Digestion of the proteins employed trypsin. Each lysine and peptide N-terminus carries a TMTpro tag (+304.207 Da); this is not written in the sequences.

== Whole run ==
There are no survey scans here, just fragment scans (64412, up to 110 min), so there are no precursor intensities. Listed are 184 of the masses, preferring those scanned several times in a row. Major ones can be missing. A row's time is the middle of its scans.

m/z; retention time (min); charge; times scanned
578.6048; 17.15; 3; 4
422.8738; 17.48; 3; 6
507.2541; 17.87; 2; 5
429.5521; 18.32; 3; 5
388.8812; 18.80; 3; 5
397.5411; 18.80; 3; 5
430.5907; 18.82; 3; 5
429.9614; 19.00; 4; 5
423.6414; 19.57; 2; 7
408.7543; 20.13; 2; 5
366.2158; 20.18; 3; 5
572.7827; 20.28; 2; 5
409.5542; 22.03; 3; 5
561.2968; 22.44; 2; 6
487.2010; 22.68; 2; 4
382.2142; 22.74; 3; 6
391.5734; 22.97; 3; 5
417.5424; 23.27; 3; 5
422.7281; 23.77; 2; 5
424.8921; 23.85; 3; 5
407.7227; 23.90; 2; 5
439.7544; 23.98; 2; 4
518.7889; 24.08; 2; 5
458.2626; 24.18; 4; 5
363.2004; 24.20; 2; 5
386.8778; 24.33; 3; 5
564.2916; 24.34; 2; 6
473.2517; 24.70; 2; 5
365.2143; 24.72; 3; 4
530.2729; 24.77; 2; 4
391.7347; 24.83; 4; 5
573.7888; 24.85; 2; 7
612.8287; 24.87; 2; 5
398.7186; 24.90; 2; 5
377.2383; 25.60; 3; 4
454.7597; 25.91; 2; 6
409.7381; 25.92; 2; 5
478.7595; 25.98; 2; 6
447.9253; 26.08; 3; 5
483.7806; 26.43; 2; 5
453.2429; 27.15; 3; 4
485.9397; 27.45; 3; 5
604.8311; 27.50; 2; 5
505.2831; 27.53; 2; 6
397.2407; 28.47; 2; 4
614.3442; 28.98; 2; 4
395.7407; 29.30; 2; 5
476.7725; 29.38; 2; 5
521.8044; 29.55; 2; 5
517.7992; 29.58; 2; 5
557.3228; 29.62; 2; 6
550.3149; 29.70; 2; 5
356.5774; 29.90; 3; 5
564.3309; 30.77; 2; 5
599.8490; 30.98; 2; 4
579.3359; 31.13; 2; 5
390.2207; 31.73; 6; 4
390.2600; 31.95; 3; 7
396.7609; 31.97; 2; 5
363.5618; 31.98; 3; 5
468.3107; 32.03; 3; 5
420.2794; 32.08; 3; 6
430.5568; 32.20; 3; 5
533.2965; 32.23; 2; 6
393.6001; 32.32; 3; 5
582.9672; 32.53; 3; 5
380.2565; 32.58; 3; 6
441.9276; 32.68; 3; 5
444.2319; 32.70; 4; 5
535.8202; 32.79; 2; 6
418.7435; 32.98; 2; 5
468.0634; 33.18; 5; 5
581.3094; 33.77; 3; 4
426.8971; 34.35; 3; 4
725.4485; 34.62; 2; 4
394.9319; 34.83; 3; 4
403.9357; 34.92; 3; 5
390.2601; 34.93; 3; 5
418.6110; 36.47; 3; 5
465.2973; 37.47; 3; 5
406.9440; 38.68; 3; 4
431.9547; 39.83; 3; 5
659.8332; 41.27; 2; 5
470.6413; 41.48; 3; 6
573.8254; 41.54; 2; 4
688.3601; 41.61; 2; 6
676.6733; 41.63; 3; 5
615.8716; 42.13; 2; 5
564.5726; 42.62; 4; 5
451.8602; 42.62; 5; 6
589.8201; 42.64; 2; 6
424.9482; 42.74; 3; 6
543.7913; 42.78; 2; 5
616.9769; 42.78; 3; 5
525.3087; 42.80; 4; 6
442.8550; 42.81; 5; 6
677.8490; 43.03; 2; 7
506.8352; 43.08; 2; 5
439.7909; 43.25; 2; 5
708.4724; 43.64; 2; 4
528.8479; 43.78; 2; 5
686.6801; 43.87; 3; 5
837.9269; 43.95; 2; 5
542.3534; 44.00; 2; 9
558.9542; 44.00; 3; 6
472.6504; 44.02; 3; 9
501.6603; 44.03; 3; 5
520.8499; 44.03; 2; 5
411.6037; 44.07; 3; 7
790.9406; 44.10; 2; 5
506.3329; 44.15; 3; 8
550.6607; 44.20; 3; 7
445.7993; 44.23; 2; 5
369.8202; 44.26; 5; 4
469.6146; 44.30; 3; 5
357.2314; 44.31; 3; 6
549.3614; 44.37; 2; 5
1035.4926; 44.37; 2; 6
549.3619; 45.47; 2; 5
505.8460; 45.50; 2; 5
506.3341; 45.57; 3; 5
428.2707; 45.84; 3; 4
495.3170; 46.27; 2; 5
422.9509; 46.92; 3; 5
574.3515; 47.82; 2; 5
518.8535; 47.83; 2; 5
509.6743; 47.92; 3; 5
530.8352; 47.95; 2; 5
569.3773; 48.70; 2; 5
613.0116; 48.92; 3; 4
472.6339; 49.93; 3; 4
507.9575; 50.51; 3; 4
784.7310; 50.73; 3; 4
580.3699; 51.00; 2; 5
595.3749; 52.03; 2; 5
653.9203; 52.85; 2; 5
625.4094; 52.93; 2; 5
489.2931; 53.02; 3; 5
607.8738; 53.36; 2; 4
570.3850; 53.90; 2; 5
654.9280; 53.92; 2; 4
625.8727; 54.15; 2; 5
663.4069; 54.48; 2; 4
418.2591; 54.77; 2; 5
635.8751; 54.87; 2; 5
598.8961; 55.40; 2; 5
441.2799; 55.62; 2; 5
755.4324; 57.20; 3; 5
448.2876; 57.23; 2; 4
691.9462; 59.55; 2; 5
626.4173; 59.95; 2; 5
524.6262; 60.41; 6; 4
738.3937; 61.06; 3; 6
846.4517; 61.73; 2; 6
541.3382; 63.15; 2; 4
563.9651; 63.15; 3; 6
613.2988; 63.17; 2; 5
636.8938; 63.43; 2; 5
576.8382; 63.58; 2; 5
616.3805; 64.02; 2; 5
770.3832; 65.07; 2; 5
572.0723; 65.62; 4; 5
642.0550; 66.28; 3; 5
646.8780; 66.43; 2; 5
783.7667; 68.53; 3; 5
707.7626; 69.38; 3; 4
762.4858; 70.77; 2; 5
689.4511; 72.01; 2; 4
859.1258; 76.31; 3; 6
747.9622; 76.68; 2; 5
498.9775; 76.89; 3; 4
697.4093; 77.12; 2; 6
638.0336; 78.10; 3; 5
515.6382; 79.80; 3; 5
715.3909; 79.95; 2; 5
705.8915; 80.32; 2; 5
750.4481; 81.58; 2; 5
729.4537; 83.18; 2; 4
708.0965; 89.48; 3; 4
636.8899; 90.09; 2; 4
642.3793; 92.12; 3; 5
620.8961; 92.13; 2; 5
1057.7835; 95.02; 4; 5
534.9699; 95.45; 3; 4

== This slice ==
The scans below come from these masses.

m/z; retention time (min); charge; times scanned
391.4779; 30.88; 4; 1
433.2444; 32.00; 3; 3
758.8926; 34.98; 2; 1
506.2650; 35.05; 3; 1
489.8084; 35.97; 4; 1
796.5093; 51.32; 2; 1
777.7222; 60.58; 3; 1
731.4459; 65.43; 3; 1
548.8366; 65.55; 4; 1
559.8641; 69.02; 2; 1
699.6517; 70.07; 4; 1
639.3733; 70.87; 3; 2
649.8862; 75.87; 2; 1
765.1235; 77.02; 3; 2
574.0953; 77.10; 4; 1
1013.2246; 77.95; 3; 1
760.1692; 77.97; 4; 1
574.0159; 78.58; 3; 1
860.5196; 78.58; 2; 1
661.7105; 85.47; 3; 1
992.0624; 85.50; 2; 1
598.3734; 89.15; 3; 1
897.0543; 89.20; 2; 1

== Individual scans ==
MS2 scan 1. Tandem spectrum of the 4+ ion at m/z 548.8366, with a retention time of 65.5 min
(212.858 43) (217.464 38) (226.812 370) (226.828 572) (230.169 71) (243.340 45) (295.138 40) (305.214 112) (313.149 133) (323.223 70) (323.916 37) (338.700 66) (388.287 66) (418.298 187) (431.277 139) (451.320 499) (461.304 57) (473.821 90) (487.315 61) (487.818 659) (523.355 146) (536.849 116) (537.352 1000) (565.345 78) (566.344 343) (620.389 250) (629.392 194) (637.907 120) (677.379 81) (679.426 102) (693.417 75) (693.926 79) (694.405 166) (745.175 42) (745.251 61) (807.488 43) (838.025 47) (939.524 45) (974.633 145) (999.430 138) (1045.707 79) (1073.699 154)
Fragment matches:
mz,ion
451.320,y1
566.344,y2
694.405,y3
807.488,y4
431.277,b5++
974.633,b6
487.818,b6++
1073.699,b7
537.352,b7++
629.392,b9++
693.417,b10++
677.379,y3-NH3
338.700,y3-H2O++
620.389,b9-H2O++
1045.707,a7
295.138,internal-PSQ-H2O
313.149,internal-PSQ
305.214,whole tag
693.926,b10++ isotope
First choice: RVTTVLVPSQLQDK - 99%

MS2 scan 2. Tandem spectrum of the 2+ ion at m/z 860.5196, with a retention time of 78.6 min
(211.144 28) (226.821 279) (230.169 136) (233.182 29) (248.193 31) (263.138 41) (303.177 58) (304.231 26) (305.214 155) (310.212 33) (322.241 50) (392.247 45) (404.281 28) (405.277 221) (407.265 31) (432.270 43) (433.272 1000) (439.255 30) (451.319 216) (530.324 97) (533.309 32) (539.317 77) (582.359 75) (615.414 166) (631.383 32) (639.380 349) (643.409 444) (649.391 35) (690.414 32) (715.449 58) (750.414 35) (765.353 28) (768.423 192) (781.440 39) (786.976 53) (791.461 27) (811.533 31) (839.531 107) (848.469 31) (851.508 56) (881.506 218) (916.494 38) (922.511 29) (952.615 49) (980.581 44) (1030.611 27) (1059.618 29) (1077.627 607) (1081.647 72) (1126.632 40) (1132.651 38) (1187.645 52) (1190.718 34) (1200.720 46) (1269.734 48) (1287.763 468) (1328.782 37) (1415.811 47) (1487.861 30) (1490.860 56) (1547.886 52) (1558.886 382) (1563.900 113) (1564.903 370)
Fragment matches:
mz,ion
451.319,y1
582.359,y2
639.380,y3
768.423,y4
881.506,y5
980.581,y6
1077.627,y7
539.317,y7++
1190.718,y8
1287.763,y9
433.272,b1
530.324,b2
643.409,b3
839.531,b5
952.615,b6
1081.647,b7
750.414,y4-H2O
1059.618,y7-H2O
405.277,a1
615.414,a3
811.533,a5
851.508,parent-H2O++
211.144,internal-PL
310.212,internal-LPV
407.265,internal-PLPV
439.255,internal-PVLE
649.391,internal-PLPVLE
305.214,whole tag
First choice: QPLPVLEGMK - 99%

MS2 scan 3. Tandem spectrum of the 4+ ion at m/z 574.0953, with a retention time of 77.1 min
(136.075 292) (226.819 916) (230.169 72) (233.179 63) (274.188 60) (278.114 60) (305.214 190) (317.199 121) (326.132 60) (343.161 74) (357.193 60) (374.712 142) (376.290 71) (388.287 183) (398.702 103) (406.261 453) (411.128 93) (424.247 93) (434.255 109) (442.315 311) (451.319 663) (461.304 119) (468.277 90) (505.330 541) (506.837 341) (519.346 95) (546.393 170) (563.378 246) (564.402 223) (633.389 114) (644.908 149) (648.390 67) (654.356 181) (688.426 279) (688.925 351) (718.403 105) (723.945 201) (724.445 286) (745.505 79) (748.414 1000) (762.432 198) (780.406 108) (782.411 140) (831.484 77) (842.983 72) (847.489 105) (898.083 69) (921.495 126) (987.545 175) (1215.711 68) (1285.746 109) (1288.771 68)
Fragment matches:
mz,ion
451.319,y1
442.315,y2++
506.837,y3++
563.378,y4++
644.908,y5++
688.426,y6++
723.945,y7++
406.261,b1
505.330,b2
633.389,b3
748.414,b4
847.489,b5
987.545,b7-H2O
343.161,internal-VQD
136.075,imm Y
305.214,whole tag
688.925,y6++ isotope
724.445,y7++ isotope
First choice: TVQDVASYLEKK - 99%

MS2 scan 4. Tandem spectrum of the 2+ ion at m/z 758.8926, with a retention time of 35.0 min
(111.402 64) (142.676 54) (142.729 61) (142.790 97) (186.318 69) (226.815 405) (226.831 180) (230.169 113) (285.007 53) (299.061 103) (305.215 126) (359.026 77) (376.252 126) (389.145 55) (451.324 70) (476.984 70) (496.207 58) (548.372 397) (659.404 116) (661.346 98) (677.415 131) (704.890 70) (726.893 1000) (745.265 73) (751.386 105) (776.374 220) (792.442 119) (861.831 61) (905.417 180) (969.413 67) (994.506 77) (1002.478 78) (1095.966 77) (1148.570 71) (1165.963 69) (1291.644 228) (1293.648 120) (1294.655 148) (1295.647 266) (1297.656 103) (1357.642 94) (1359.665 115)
Fragment matches:
mz,ion
451.324,y1
548.372,y2
677.415,y3
792.442,y4
994.506,y6
376.252,b1
969.413,b6
659.404,y3-H2O
661.346,b4-CH4SO
776.374,b5-CH4SO
905.417,b6-CH4SO
726.893,parent-CH4SO++
305.215,whole tag
First choice: AM[Oxidation]SDDEPK - 99%

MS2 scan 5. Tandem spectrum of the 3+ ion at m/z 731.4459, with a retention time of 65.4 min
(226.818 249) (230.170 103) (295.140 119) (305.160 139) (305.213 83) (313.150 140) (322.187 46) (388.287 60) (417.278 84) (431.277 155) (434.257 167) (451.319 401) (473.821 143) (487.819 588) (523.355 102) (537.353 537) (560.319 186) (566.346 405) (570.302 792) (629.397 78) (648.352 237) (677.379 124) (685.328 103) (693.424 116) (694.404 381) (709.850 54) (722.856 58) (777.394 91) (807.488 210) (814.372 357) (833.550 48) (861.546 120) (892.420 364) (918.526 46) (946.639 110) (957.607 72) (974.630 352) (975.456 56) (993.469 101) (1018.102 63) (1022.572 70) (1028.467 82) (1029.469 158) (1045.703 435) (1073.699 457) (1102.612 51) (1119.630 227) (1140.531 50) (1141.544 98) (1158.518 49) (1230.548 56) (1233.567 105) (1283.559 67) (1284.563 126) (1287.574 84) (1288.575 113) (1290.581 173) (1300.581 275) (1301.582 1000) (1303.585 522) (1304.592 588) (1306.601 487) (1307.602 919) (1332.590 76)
Same neutral mass as scan 1, at another charge and at about the same time. Recurring here: scan 1's b7, b7++, b9++, b10++, y1, y2, y3 and y4.
Fragment matches:
mz,ion
451.319,y1
566.346,y2
694.404,y3
807.488,y4
1022.572,y6
1119.630,y7
560.319,y7++
861.546,b5
431.277,b5++
974.630,b6
487.819,b6++
1073.699,b7
537.353,b7++
629.397,b9++
693.424,b10++
677.379,y3-NH3
918.526,y5-NH3
1102.612,y7-NH3
957.607,b6-NH3
833.550,a5
946.639,a6
1045.703,a7
295.140,internal-PSQ-H2O
313.150,internal-PSQ
305.213,whole tag
First choice: RVTTVLVPSQLQDK - 99%
Likely interfering peptide: EVDEDTFFR, charge 2, m/z 731.36; its peaks: y2 322.187, y4 570.302, b3 648.352, y5 685.328, b4 777.394, y6 814.372, b5 892.420, b6 993.469, y8 1028.467, b7 1140.531

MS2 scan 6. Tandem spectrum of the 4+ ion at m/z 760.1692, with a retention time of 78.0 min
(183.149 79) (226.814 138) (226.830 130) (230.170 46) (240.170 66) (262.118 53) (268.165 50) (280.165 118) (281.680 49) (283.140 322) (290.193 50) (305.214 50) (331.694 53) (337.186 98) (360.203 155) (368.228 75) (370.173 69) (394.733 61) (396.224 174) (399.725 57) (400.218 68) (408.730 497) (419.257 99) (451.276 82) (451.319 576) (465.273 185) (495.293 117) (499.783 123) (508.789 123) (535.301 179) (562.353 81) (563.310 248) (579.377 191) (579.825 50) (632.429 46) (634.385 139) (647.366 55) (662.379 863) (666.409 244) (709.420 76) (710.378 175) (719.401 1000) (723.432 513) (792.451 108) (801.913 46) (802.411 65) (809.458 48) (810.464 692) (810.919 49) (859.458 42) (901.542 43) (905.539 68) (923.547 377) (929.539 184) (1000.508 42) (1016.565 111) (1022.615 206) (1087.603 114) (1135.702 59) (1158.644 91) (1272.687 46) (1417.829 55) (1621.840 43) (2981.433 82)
Fragment matches:
mz,ion
451.319,y1
579.377,y2
290.193,y2++
666.409,y3
723.432,y4
810.464,y5
923.547,y6
1022.615,y7
1135.702,y8
1417.829,y11
709.420,y11++
419.257,b1
563.310,b3
662.379,b4
719.401,b5
929.539,b7
1016.565,b8
1087.603,b9
1158.644,b10
1272.687,b11
562.353,y2-NH3
281.680,y2-NH3++
792.451,y5-H2O
905.539,y6-H2O
634.385,a4
901.542,a7
262.118,internal-NF
268.165,internal-GPL
283.140,internal-PGQ
370.173,internal-SPGQ
396.224,internal-PGQI
495.293,internal-PGQIV
305.214,whole tag
First choice: NSGVGPLSAANFNSPGQIVISGSQK - 99%

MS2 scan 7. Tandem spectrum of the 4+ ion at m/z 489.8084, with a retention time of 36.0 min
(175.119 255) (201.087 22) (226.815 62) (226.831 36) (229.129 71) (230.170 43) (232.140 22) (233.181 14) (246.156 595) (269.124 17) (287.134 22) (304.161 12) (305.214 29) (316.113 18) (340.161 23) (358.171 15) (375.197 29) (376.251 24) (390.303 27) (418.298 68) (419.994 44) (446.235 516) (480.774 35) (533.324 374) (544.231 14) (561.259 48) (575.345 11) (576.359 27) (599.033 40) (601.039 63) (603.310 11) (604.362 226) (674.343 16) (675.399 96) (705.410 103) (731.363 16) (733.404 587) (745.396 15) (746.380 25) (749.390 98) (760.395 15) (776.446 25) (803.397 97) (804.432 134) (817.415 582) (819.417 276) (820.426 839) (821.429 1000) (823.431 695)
Fragment matches: none made
First choice: no peptide assigned

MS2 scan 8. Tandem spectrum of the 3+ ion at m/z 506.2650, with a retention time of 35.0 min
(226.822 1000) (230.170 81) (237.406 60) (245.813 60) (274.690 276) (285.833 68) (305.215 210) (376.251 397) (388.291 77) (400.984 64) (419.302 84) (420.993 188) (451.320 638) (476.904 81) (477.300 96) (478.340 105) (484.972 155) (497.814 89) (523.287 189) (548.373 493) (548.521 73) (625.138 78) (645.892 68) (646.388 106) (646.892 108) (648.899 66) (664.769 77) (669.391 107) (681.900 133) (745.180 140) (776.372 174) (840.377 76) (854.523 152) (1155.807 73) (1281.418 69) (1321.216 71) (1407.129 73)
Same neutral mass as scan 4, at another charge and at about the same time. The peaks in common include that scan's b1, y1 and y2.
Fragment matches:
mz,ion
451.320,y1
548.373,y2
274.690,y2++
376.251,b1
523.287,b2
840.377,b5
776.372,b5-CH4SO
305.215,whole tag
First choice: AM[Oxidation]SDDEPK - 99%

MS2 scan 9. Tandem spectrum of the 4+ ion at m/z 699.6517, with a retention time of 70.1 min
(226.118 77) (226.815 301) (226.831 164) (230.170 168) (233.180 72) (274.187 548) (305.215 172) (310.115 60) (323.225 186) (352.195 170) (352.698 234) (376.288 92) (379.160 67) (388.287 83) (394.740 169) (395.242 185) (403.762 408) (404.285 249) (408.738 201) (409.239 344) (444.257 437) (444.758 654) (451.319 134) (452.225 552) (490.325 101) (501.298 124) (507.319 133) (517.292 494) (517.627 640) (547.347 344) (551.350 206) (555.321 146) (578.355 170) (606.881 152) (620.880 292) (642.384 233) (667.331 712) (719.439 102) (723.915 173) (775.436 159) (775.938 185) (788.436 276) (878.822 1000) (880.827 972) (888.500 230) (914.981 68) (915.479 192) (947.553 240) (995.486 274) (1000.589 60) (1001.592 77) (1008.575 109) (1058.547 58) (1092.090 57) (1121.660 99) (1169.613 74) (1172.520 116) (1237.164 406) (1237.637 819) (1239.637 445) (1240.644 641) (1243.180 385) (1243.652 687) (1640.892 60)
Fragment matches:
mz,ion
403.762,y4++
1008.575,y6
1121.660,y7
1640.892,y12
507.319,b3++
578.355,b5++
642.384,b7++
723.915,b8++
788.436,b9++
305.215,whole tag
First choice: FKEAAGAYEVLSDAQKR - 90%

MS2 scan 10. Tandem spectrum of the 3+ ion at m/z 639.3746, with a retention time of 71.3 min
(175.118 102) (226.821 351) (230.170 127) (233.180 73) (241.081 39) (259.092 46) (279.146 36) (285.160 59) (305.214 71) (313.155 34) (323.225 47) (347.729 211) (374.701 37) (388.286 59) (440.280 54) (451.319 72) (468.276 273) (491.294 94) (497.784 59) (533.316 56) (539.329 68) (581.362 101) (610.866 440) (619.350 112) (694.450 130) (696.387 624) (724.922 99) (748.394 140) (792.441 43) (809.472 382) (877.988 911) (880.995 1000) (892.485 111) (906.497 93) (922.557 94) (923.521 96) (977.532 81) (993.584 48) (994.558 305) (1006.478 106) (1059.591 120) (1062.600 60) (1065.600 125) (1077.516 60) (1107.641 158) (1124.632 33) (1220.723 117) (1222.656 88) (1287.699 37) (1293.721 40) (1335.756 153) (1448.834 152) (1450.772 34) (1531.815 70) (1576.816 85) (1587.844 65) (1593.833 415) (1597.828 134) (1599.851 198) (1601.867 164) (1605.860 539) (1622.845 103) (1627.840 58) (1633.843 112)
Fragment matches:
mz,ion
175.118,y1
694.450,y3
347.729,y3++
923.521,y5
994.558,y6
497.784,y6++
1220.723,y8
610.866,y8++
1335.756,y9
1448.834,y10
724.922,y10++
468.276,b1
581.362,b2
696.387,b3
809.472,b4
922.557,b5
993.584,b6
1107.641,b7
1222.656,b8
906.497,y5-NH3
977.532,y6-NH3
440.280,a1
305.214,whole tag
First choice: YLDLIANDKSR - 99%

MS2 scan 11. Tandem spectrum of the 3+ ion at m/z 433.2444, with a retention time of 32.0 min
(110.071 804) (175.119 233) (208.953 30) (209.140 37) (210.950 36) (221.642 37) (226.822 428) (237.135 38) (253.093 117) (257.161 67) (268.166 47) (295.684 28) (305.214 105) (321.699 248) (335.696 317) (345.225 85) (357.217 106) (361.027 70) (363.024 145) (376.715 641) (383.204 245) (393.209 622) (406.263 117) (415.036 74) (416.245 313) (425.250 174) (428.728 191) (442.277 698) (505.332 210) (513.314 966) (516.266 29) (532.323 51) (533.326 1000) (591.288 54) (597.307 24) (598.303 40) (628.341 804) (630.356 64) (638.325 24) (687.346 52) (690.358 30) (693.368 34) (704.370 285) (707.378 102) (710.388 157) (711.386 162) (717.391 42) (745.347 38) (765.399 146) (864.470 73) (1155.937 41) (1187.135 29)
Fragment matches:
mz,ion
175.119,y1
345.225,y3
442.277,y4
221.642,y4++
513.314,y5
257.161,y5++
628.341,y6
765.399,y7
383.204,y7++
864.470,y8
533.326,b2
335.696,b3++
393.209,b4++
428.728,b5++
425.250,y4-NH3
406.263,a1
505.332,a2
209.140,internal-VH-CO
237.135,internal-VH
253.093,internal-HD
268.166,internal-PAV
110.071,imm H
305.214,whole tag
First choice: EVHDAPAVR - 99%

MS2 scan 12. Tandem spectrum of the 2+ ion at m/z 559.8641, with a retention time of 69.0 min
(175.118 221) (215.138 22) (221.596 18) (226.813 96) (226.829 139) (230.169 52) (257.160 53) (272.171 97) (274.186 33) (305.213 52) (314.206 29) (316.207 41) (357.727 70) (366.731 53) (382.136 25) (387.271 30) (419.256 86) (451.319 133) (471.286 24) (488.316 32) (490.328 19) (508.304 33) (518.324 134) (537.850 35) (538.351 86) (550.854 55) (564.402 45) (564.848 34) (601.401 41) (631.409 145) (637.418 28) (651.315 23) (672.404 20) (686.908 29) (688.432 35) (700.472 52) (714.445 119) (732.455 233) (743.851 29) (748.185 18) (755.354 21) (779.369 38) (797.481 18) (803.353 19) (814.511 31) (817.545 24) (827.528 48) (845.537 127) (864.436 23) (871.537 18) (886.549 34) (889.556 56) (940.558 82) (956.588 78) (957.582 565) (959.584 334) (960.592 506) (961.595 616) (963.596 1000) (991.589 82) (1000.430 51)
Fragment matches:
mz,ion
175.118,y1
274.186,y2
387.271,y3
488.316,y4
601.401,y5
700.472,y6
419.256,b1
518.324,b2
631.409,b3
732.455,b4
845.537,b5
257.160,y2-NH3
471.286,y4-NH3
714.445,b4-H2O
827.528,b5-H2O
490.328,a2
817.545,a5
550.854,parent-H2O++
314.206,internal-VLT
305.213,whole tag
First choice: NVLTLVR - 99%

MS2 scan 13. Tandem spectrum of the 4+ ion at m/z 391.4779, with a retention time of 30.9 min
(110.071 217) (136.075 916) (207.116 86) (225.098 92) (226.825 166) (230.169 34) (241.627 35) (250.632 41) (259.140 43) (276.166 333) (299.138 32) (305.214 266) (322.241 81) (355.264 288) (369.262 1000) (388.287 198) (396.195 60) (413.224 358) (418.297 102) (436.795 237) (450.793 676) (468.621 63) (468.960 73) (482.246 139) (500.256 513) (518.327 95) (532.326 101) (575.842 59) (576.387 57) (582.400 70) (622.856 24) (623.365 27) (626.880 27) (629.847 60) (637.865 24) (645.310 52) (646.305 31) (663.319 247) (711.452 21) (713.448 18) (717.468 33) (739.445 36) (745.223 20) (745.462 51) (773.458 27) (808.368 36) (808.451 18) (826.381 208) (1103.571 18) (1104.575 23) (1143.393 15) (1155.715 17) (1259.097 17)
Fragment matches:
mz,ion
276.166,y2
413.224,y3
207.116,y3++
500.256,y4
250.632,y4++
663.319,y5
826.381,y6
369.262,b1++
450.793,b2++
532.326,b3++
575.842,b4++
259.140,y2-NH3
396.195,y3-NH3
482.246,y4-H2O
241.627,y4-H2O++
645.310,y5-H2O
808.368,y6-H2O
225.098,internal-SH
110.071,imm H
136.075,imm Y
305.214,whole tag
First choice: KYYSHTR - 99%

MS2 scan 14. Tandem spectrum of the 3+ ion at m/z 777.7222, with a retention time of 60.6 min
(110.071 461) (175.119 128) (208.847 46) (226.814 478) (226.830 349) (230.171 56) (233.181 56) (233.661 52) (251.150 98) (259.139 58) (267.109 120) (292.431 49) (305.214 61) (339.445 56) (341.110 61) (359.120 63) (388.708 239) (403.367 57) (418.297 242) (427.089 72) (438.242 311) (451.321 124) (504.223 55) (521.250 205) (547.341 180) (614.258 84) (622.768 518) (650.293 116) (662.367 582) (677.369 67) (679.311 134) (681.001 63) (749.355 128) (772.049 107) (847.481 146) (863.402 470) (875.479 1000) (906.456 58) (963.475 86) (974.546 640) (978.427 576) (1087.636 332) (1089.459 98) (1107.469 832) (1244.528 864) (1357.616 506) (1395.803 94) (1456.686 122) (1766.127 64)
Fragment matches:
mz,ion
175.119,y1
521.250,y4
650.293,y5
749.355,y6
863.402,y7
978.427,y8
1107.469,y9
1244.528,y10
622.768,y10++
1357.616,y11
679.311,y11++
1456.686,y12
418.297,b1
547.341,b2
662.367,b3
875.479,b5
974.546,b6
1087.636,b7
677.369,b9++
259.139,y2-NH3
504.223,y4-NH3
1089.459,y9-H2O
614.258,y10-NH3++
847.481,a5
772.049,parent-NH3+++
251.150,internal-IH
267.109,internal-HE
341.110,internal-EDN-H2O
359.120,internal-EDN
110.071,imm H
305.214,whole tag
First choice: IEDNVVIHEN[Deamidated]NVENMTR - 95%

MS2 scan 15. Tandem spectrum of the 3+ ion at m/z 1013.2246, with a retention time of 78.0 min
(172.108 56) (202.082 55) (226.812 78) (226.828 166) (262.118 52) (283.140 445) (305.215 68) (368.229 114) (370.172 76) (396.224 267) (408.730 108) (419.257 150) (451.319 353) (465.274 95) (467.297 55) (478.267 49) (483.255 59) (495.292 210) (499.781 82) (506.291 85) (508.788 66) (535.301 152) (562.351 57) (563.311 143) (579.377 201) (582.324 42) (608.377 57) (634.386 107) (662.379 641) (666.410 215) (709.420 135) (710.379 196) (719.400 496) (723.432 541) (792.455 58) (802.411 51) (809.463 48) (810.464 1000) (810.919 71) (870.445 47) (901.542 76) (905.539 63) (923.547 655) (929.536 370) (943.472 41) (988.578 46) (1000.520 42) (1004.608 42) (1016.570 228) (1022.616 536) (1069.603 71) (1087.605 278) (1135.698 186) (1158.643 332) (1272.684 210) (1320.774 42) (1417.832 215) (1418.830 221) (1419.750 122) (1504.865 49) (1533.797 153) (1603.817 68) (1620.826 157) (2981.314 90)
Same neutral mass as scan 6, in a different charge state and at about the same time. Shared peaks include scan 6's y3, y4, y5, y6, y7, y8, y11 and y11++.
Fragment matches:
mz,ion
451.319,y1
579.377,y2
666.410,y3
723.432,y4
810.464,y5
923.547,y6
1022.616,y7
1135.698,y8
1320.774,y10
1417.832,y11
709.420,y11++
1504.865,y12
419.257,b1
506.291,b2
563.311,b3
662.379,b4
719.400,b5
929.536,b7
1016.570,b8
1087.605,b9
1158.643,b10
1272.684,b11
1419.750,b12
1533.797,b13
1620.826,b14
562.351,y2-NH3
792.455,y5-H2O
905.539,y6-H2O
1004.608,y7-H2O
1069.603,b9-H2O
634.386,a4
901.542,a7
988.578,a8
202.082,internal-NS
262.118,internal-NF
283.140,internal-PGQ
370.172,internal-SPGQ
396.224,internal-PGQI
495.292,internal-PGQIV
608.377,internal-PGQIVI
305.215,whole tag
1418.830,y11 isotope
First choice: NSGVGPLSAANFNSPGQIVISGSQK - 99%

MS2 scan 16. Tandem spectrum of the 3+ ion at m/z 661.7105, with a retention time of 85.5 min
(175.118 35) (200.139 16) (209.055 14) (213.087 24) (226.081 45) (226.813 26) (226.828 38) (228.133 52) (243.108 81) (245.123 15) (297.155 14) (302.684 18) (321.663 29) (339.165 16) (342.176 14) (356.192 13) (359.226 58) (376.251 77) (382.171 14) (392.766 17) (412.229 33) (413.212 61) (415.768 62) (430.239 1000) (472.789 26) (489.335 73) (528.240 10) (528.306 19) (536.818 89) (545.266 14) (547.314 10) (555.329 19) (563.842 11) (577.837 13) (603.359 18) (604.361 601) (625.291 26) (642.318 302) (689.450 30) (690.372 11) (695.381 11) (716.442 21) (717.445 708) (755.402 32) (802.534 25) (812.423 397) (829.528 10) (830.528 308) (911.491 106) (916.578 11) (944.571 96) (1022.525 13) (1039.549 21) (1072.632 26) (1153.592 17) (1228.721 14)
Fragment matches:
mz,ion
175.118,y1
430.239,y4
545.266,y5
642.318,y6
321.663,y6++
755.402,y7
812.423,y8
911.491,y9
1039.549,y10
1153.592,y11
376.251,b1
489.335,b2
604.361,b3
717.445,b4
830.528,b5
944.571,b6
1072.632,b7
1228.721,b9
245.123,y2-NH3
412.229,y4-H2O
413.212,y4-NH3
528.240,y5-NH3
625.291,y6-NH3
1022.525,y10-NH3
689.450,a4
802.534,a5
916.578,a6
200.139,internal-LN-CO
213.087,internal-PD
228.133,internal-LN
243.108,internal-NQ
342.176,internal-NQV
356.192,internal-LNQ
First choice: AIDLLNQVGIPDPASR - 99%

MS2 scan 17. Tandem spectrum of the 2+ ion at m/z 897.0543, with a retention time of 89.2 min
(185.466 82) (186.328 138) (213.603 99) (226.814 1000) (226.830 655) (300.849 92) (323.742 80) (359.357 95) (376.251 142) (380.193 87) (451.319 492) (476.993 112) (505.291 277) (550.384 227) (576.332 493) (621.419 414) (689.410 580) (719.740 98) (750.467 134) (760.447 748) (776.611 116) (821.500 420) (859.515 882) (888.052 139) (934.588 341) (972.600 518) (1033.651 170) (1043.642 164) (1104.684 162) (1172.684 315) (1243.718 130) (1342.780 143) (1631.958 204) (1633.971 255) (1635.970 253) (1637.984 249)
Fragment matches:
mz,ion
451.319,y1
550.384,y2
621.419,y3
750.467,y4
821.500,y5
934.588,y6
1033.651,y7
1104.684,y8
376.251,b1
505.291,b2
576.332,b3
689.410,b4
760.447,b5
859.515,b6
972.600,b7
1043.642,b8
1172.684,b9
1243.718,b10
1342.780,b11
888.052,parent-H2O++
First choice: AEALAVIAEAVK - 99%

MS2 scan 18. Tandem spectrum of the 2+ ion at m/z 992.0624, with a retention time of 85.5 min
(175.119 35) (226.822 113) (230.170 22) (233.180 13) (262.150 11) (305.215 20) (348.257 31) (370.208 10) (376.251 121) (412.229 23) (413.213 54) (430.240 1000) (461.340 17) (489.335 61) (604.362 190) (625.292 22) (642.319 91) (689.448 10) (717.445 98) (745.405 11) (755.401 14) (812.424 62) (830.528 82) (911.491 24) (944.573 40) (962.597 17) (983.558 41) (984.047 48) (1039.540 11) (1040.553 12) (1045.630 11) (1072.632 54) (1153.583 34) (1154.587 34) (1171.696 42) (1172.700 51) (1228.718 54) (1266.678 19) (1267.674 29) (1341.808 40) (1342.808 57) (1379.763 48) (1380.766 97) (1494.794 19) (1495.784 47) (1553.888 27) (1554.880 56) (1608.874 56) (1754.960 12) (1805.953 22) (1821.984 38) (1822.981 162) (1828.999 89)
The same neutral mass as scan 16, at another charge and at about the same time. Recurring here: that scan's b9, y1, y4, y6, y7, y8, y9 and y11.
Fragment matches:
mz,ion
175.119,y1
262.150,y2
430.240,y4
642.319,y6
755.401,y7
812.424,y8
911.491,y9
1153.583,y11
1266.678,y12
1379.763,y13
1494.794,y14
376.251,b1
489.335,b2
604.362,b3
717.445,b4
830.528,b5
944.573,b6
1072.632,b7
1171.696,b8
1228.718,b9
1341.808,b10
1553.888,b12
412.229,y4-H2O
413.213,y4-NH3
625.292,y6-NH3
348.257,a1
461.340,a2
689.448,a4
305.215,whole tag
1154.587,y11 isotope
1172.700,b8 isotope
1267.674,y12 isotope
1342.808,b10 isotope
First choice: AIDLLNQVGIPDPASR - 99%

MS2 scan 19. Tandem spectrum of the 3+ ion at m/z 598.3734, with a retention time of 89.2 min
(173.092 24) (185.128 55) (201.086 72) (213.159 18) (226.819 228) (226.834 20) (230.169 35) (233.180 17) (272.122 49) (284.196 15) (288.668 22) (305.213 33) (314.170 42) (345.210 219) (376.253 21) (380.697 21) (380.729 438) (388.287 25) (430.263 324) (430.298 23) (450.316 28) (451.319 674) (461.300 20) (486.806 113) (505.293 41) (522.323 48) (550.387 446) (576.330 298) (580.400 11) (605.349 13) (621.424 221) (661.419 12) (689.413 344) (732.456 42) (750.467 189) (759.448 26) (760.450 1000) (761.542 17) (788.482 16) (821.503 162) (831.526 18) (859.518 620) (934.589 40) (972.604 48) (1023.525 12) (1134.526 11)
The same neutral mass as scan 17, at another charge and at about the same time. The peaks in common include scan 17's b6, b7, y1, y2, y3, y4, y5 and y6.
Fragment matches:
mz,ion
451.319,y1
550.387,y2
621.424,y3
750.467,y4
821.503,y5
934.589,y6
376.253,b1
505.293,b2
576.330,b3
689.413,b4
760.450,b5
859.518,b6
972.604,b7
732.456,y4-H2O
661.419,a4
831.526,a6
173.092,internal-EA-CO
185.128,internal-AL
201.086,internal-EA
213.159,internal-VI
272.122,internal-AEA
284.196,internal-LAV
314.170,internal-EAL
305.213,whole tag
First choice: AEALAVIAEAVK - 99%

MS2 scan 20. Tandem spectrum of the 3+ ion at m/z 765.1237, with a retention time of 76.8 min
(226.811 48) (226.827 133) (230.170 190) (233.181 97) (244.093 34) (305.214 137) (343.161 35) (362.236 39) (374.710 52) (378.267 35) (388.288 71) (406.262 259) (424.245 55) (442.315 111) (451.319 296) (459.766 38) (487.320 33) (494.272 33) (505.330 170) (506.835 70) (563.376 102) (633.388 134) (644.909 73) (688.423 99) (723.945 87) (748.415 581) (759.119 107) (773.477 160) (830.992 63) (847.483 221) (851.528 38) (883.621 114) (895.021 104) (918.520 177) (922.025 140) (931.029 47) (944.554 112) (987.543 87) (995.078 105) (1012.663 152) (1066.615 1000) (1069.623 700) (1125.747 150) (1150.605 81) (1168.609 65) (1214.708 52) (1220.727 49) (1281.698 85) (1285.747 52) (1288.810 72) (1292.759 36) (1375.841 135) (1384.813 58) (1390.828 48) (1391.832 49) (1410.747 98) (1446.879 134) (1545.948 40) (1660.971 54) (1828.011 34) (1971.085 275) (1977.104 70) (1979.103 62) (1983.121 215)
The same neutral mass as scan 3, at another charge and at about the same time. Recurring here: scan 3's b5, y1, y2++, y3++, y4++, y5++, y6++ and y7++.
Fragment matches:
mz,ion
451.319,y1
883.621,y2
442.315,y2++
1012.663,y3
506.835,y3++
1125.747,y4
563.376,y4++
1288.810,y5
644.909,y5++
1375.841,y6
688.423,y6++
1446.879,y7
723.945,y7++
1545.948,y8
773.477,y8++
1660.971,y9
830.992,y9++
895.021,y10++
944.554,y11++
406.262,b1
505.330,b2
633.388,b3
748.415,b4
847.483,b5
918.520,b6
1168.609,b8
1281.698,b9
1410.747,b10
922.025,b11++
487.320,b2-H2O
987.543,b7-H2O
1150.605,b8-H2O
378.267,a1
759.119,parent-H2O+++
244.093,internal-QD
343.161,internal-VQD
305.214,whole tag
First choice: TVQDVASYLEKK - 99%

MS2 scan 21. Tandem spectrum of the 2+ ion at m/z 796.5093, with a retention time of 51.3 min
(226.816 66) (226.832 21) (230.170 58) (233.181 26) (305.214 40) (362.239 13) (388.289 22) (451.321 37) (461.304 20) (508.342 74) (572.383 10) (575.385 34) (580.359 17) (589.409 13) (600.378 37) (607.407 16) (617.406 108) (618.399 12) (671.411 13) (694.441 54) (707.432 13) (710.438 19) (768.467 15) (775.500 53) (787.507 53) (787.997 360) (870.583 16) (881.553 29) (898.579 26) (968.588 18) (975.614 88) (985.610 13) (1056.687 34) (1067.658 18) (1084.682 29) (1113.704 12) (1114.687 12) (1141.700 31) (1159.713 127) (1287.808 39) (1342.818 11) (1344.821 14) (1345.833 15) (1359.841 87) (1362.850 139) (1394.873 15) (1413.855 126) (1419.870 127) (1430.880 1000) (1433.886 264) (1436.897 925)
Fragment matches:
mz,ion
451.321,y1
508.342,y2
607.407,y3
694.441,y4
975.614,y7
362.239,b1
461.304,b2
617.406,b3
898.579,b6
985.610,b7
1084.682,b8
1141.700,b9
1113.704,y8-H2O
1114.687,y8-NH3
600.378,b3-NH3
768.467,b5-NH3
881.553,b6-NH3
968.588,b7-NH3
1067.658,b8-NH3
589.409,a3
870.583,a6
1056.687,a8
787.507,parent-H2O++
787.997,parent-NH3++
305.214,whole tag
First choice: GVRPAISVGK - 99%

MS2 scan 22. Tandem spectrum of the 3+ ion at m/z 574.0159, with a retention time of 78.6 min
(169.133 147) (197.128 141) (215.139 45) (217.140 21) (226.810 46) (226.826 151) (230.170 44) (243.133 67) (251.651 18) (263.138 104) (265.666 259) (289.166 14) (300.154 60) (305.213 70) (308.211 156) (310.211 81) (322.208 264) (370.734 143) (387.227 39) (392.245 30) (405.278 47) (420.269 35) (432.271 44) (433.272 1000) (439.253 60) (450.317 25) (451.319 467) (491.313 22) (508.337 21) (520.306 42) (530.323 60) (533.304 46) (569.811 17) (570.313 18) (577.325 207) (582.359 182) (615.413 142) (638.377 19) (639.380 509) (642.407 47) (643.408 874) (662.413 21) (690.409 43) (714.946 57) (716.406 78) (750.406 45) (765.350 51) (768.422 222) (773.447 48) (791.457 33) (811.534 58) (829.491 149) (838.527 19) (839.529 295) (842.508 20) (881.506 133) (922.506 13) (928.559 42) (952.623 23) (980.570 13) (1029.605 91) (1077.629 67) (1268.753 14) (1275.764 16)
Same neutral mass as scan 2, in a different charge state and at about the same time. Shared peaks include that scan's b5, y1, y2, y3, y4, y5, y6 and y7.
Fragment matches:
mz,ion
451.319,y1
582.359,y2
639.380,y3
768.422,y4
881.506,y5
980.570,y6
1077.629,y7
433.272,b1
530.323,b2
643.408,b3
839.529,b5
750.406,y4-H2O
405.278,a1
615.413,a3
811.534,a5
169.133,internal-PV-CO
197.128,internal-PV
215.139,internal-LE-CO
243.133,internal-LE
300.154,internal-LEG
310.211,internal-LPV
439.253,internal-PVLE
305.213,whole tag
First choice: QPLPVLEGMK - 99%

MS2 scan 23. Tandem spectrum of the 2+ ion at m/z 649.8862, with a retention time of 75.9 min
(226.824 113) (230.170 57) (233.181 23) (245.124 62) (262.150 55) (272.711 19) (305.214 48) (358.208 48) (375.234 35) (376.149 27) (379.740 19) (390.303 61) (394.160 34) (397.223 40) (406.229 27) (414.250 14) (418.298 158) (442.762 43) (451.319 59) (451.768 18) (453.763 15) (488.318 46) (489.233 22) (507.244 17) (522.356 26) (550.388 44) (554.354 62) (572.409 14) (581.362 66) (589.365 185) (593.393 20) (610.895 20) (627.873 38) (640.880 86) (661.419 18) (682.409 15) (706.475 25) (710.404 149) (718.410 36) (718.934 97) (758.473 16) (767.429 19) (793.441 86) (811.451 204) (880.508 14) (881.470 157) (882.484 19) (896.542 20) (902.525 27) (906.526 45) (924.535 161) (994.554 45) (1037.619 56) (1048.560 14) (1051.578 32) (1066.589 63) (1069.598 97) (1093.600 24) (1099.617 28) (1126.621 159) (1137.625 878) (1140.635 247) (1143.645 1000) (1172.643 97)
Fragment matches:
mz,ion
262.150,y2
375.234,y3
488.318,y4
589.365,y5
718.410,y6
881.470,y7
418.298,b1
581.362,b2
710.404,b3
811.451,b4
924.535,b5
1037.619,b6
245.124,y2-NH3
358.208,y3-NH3
793.441,b4-H2O
906.526,b5-H2O
390.303,a1
682.409,a3
896.542,a5
640.880,parent-H2O++
376.149,internal-YET-H2O
394.160,internal-YET
507.244,internal-YETL
305.214,whole tag
First choice: LYETLLSR - 99%

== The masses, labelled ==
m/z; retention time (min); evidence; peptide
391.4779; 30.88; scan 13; KYYSHTR
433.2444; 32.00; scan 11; EVHDAPAVR
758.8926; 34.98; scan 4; AM[Oxidation]SDDEPK
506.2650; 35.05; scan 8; AM[Oxidation]SDDEPK
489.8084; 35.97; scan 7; no label
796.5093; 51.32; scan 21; GVRPAISVGK
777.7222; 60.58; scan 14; IEDNVVIHEN[Deamidated]NVENMTR
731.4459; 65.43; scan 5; RVTTVLVPSQLQDK
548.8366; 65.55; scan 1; RVTTVLVPSQLQDK
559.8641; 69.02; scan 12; NVLTLVR
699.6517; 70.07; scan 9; FKEAAGAYEVLSDAQKR
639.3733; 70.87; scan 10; YLDLIANDKSR
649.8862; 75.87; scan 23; LYETLLSR
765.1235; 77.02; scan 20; TVQDVASYLEKK
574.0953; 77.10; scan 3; TVQDVASYLEKK
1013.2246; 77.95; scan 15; NSGVGPLSAANFNSPGQIVISGSQK
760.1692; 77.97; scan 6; NSGVGPLSAANFNSPGQIVISGSQK
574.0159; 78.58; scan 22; QPLPVLEGMK
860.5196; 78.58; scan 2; QPLPVLEGMK
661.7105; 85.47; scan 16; AIDLLNQVGIPDPASR
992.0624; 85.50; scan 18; AIDLLNQVGIPDPASR
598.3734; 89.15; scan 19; AEALAVIAEAVK
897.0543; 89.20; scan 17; AEALAVIAEAVK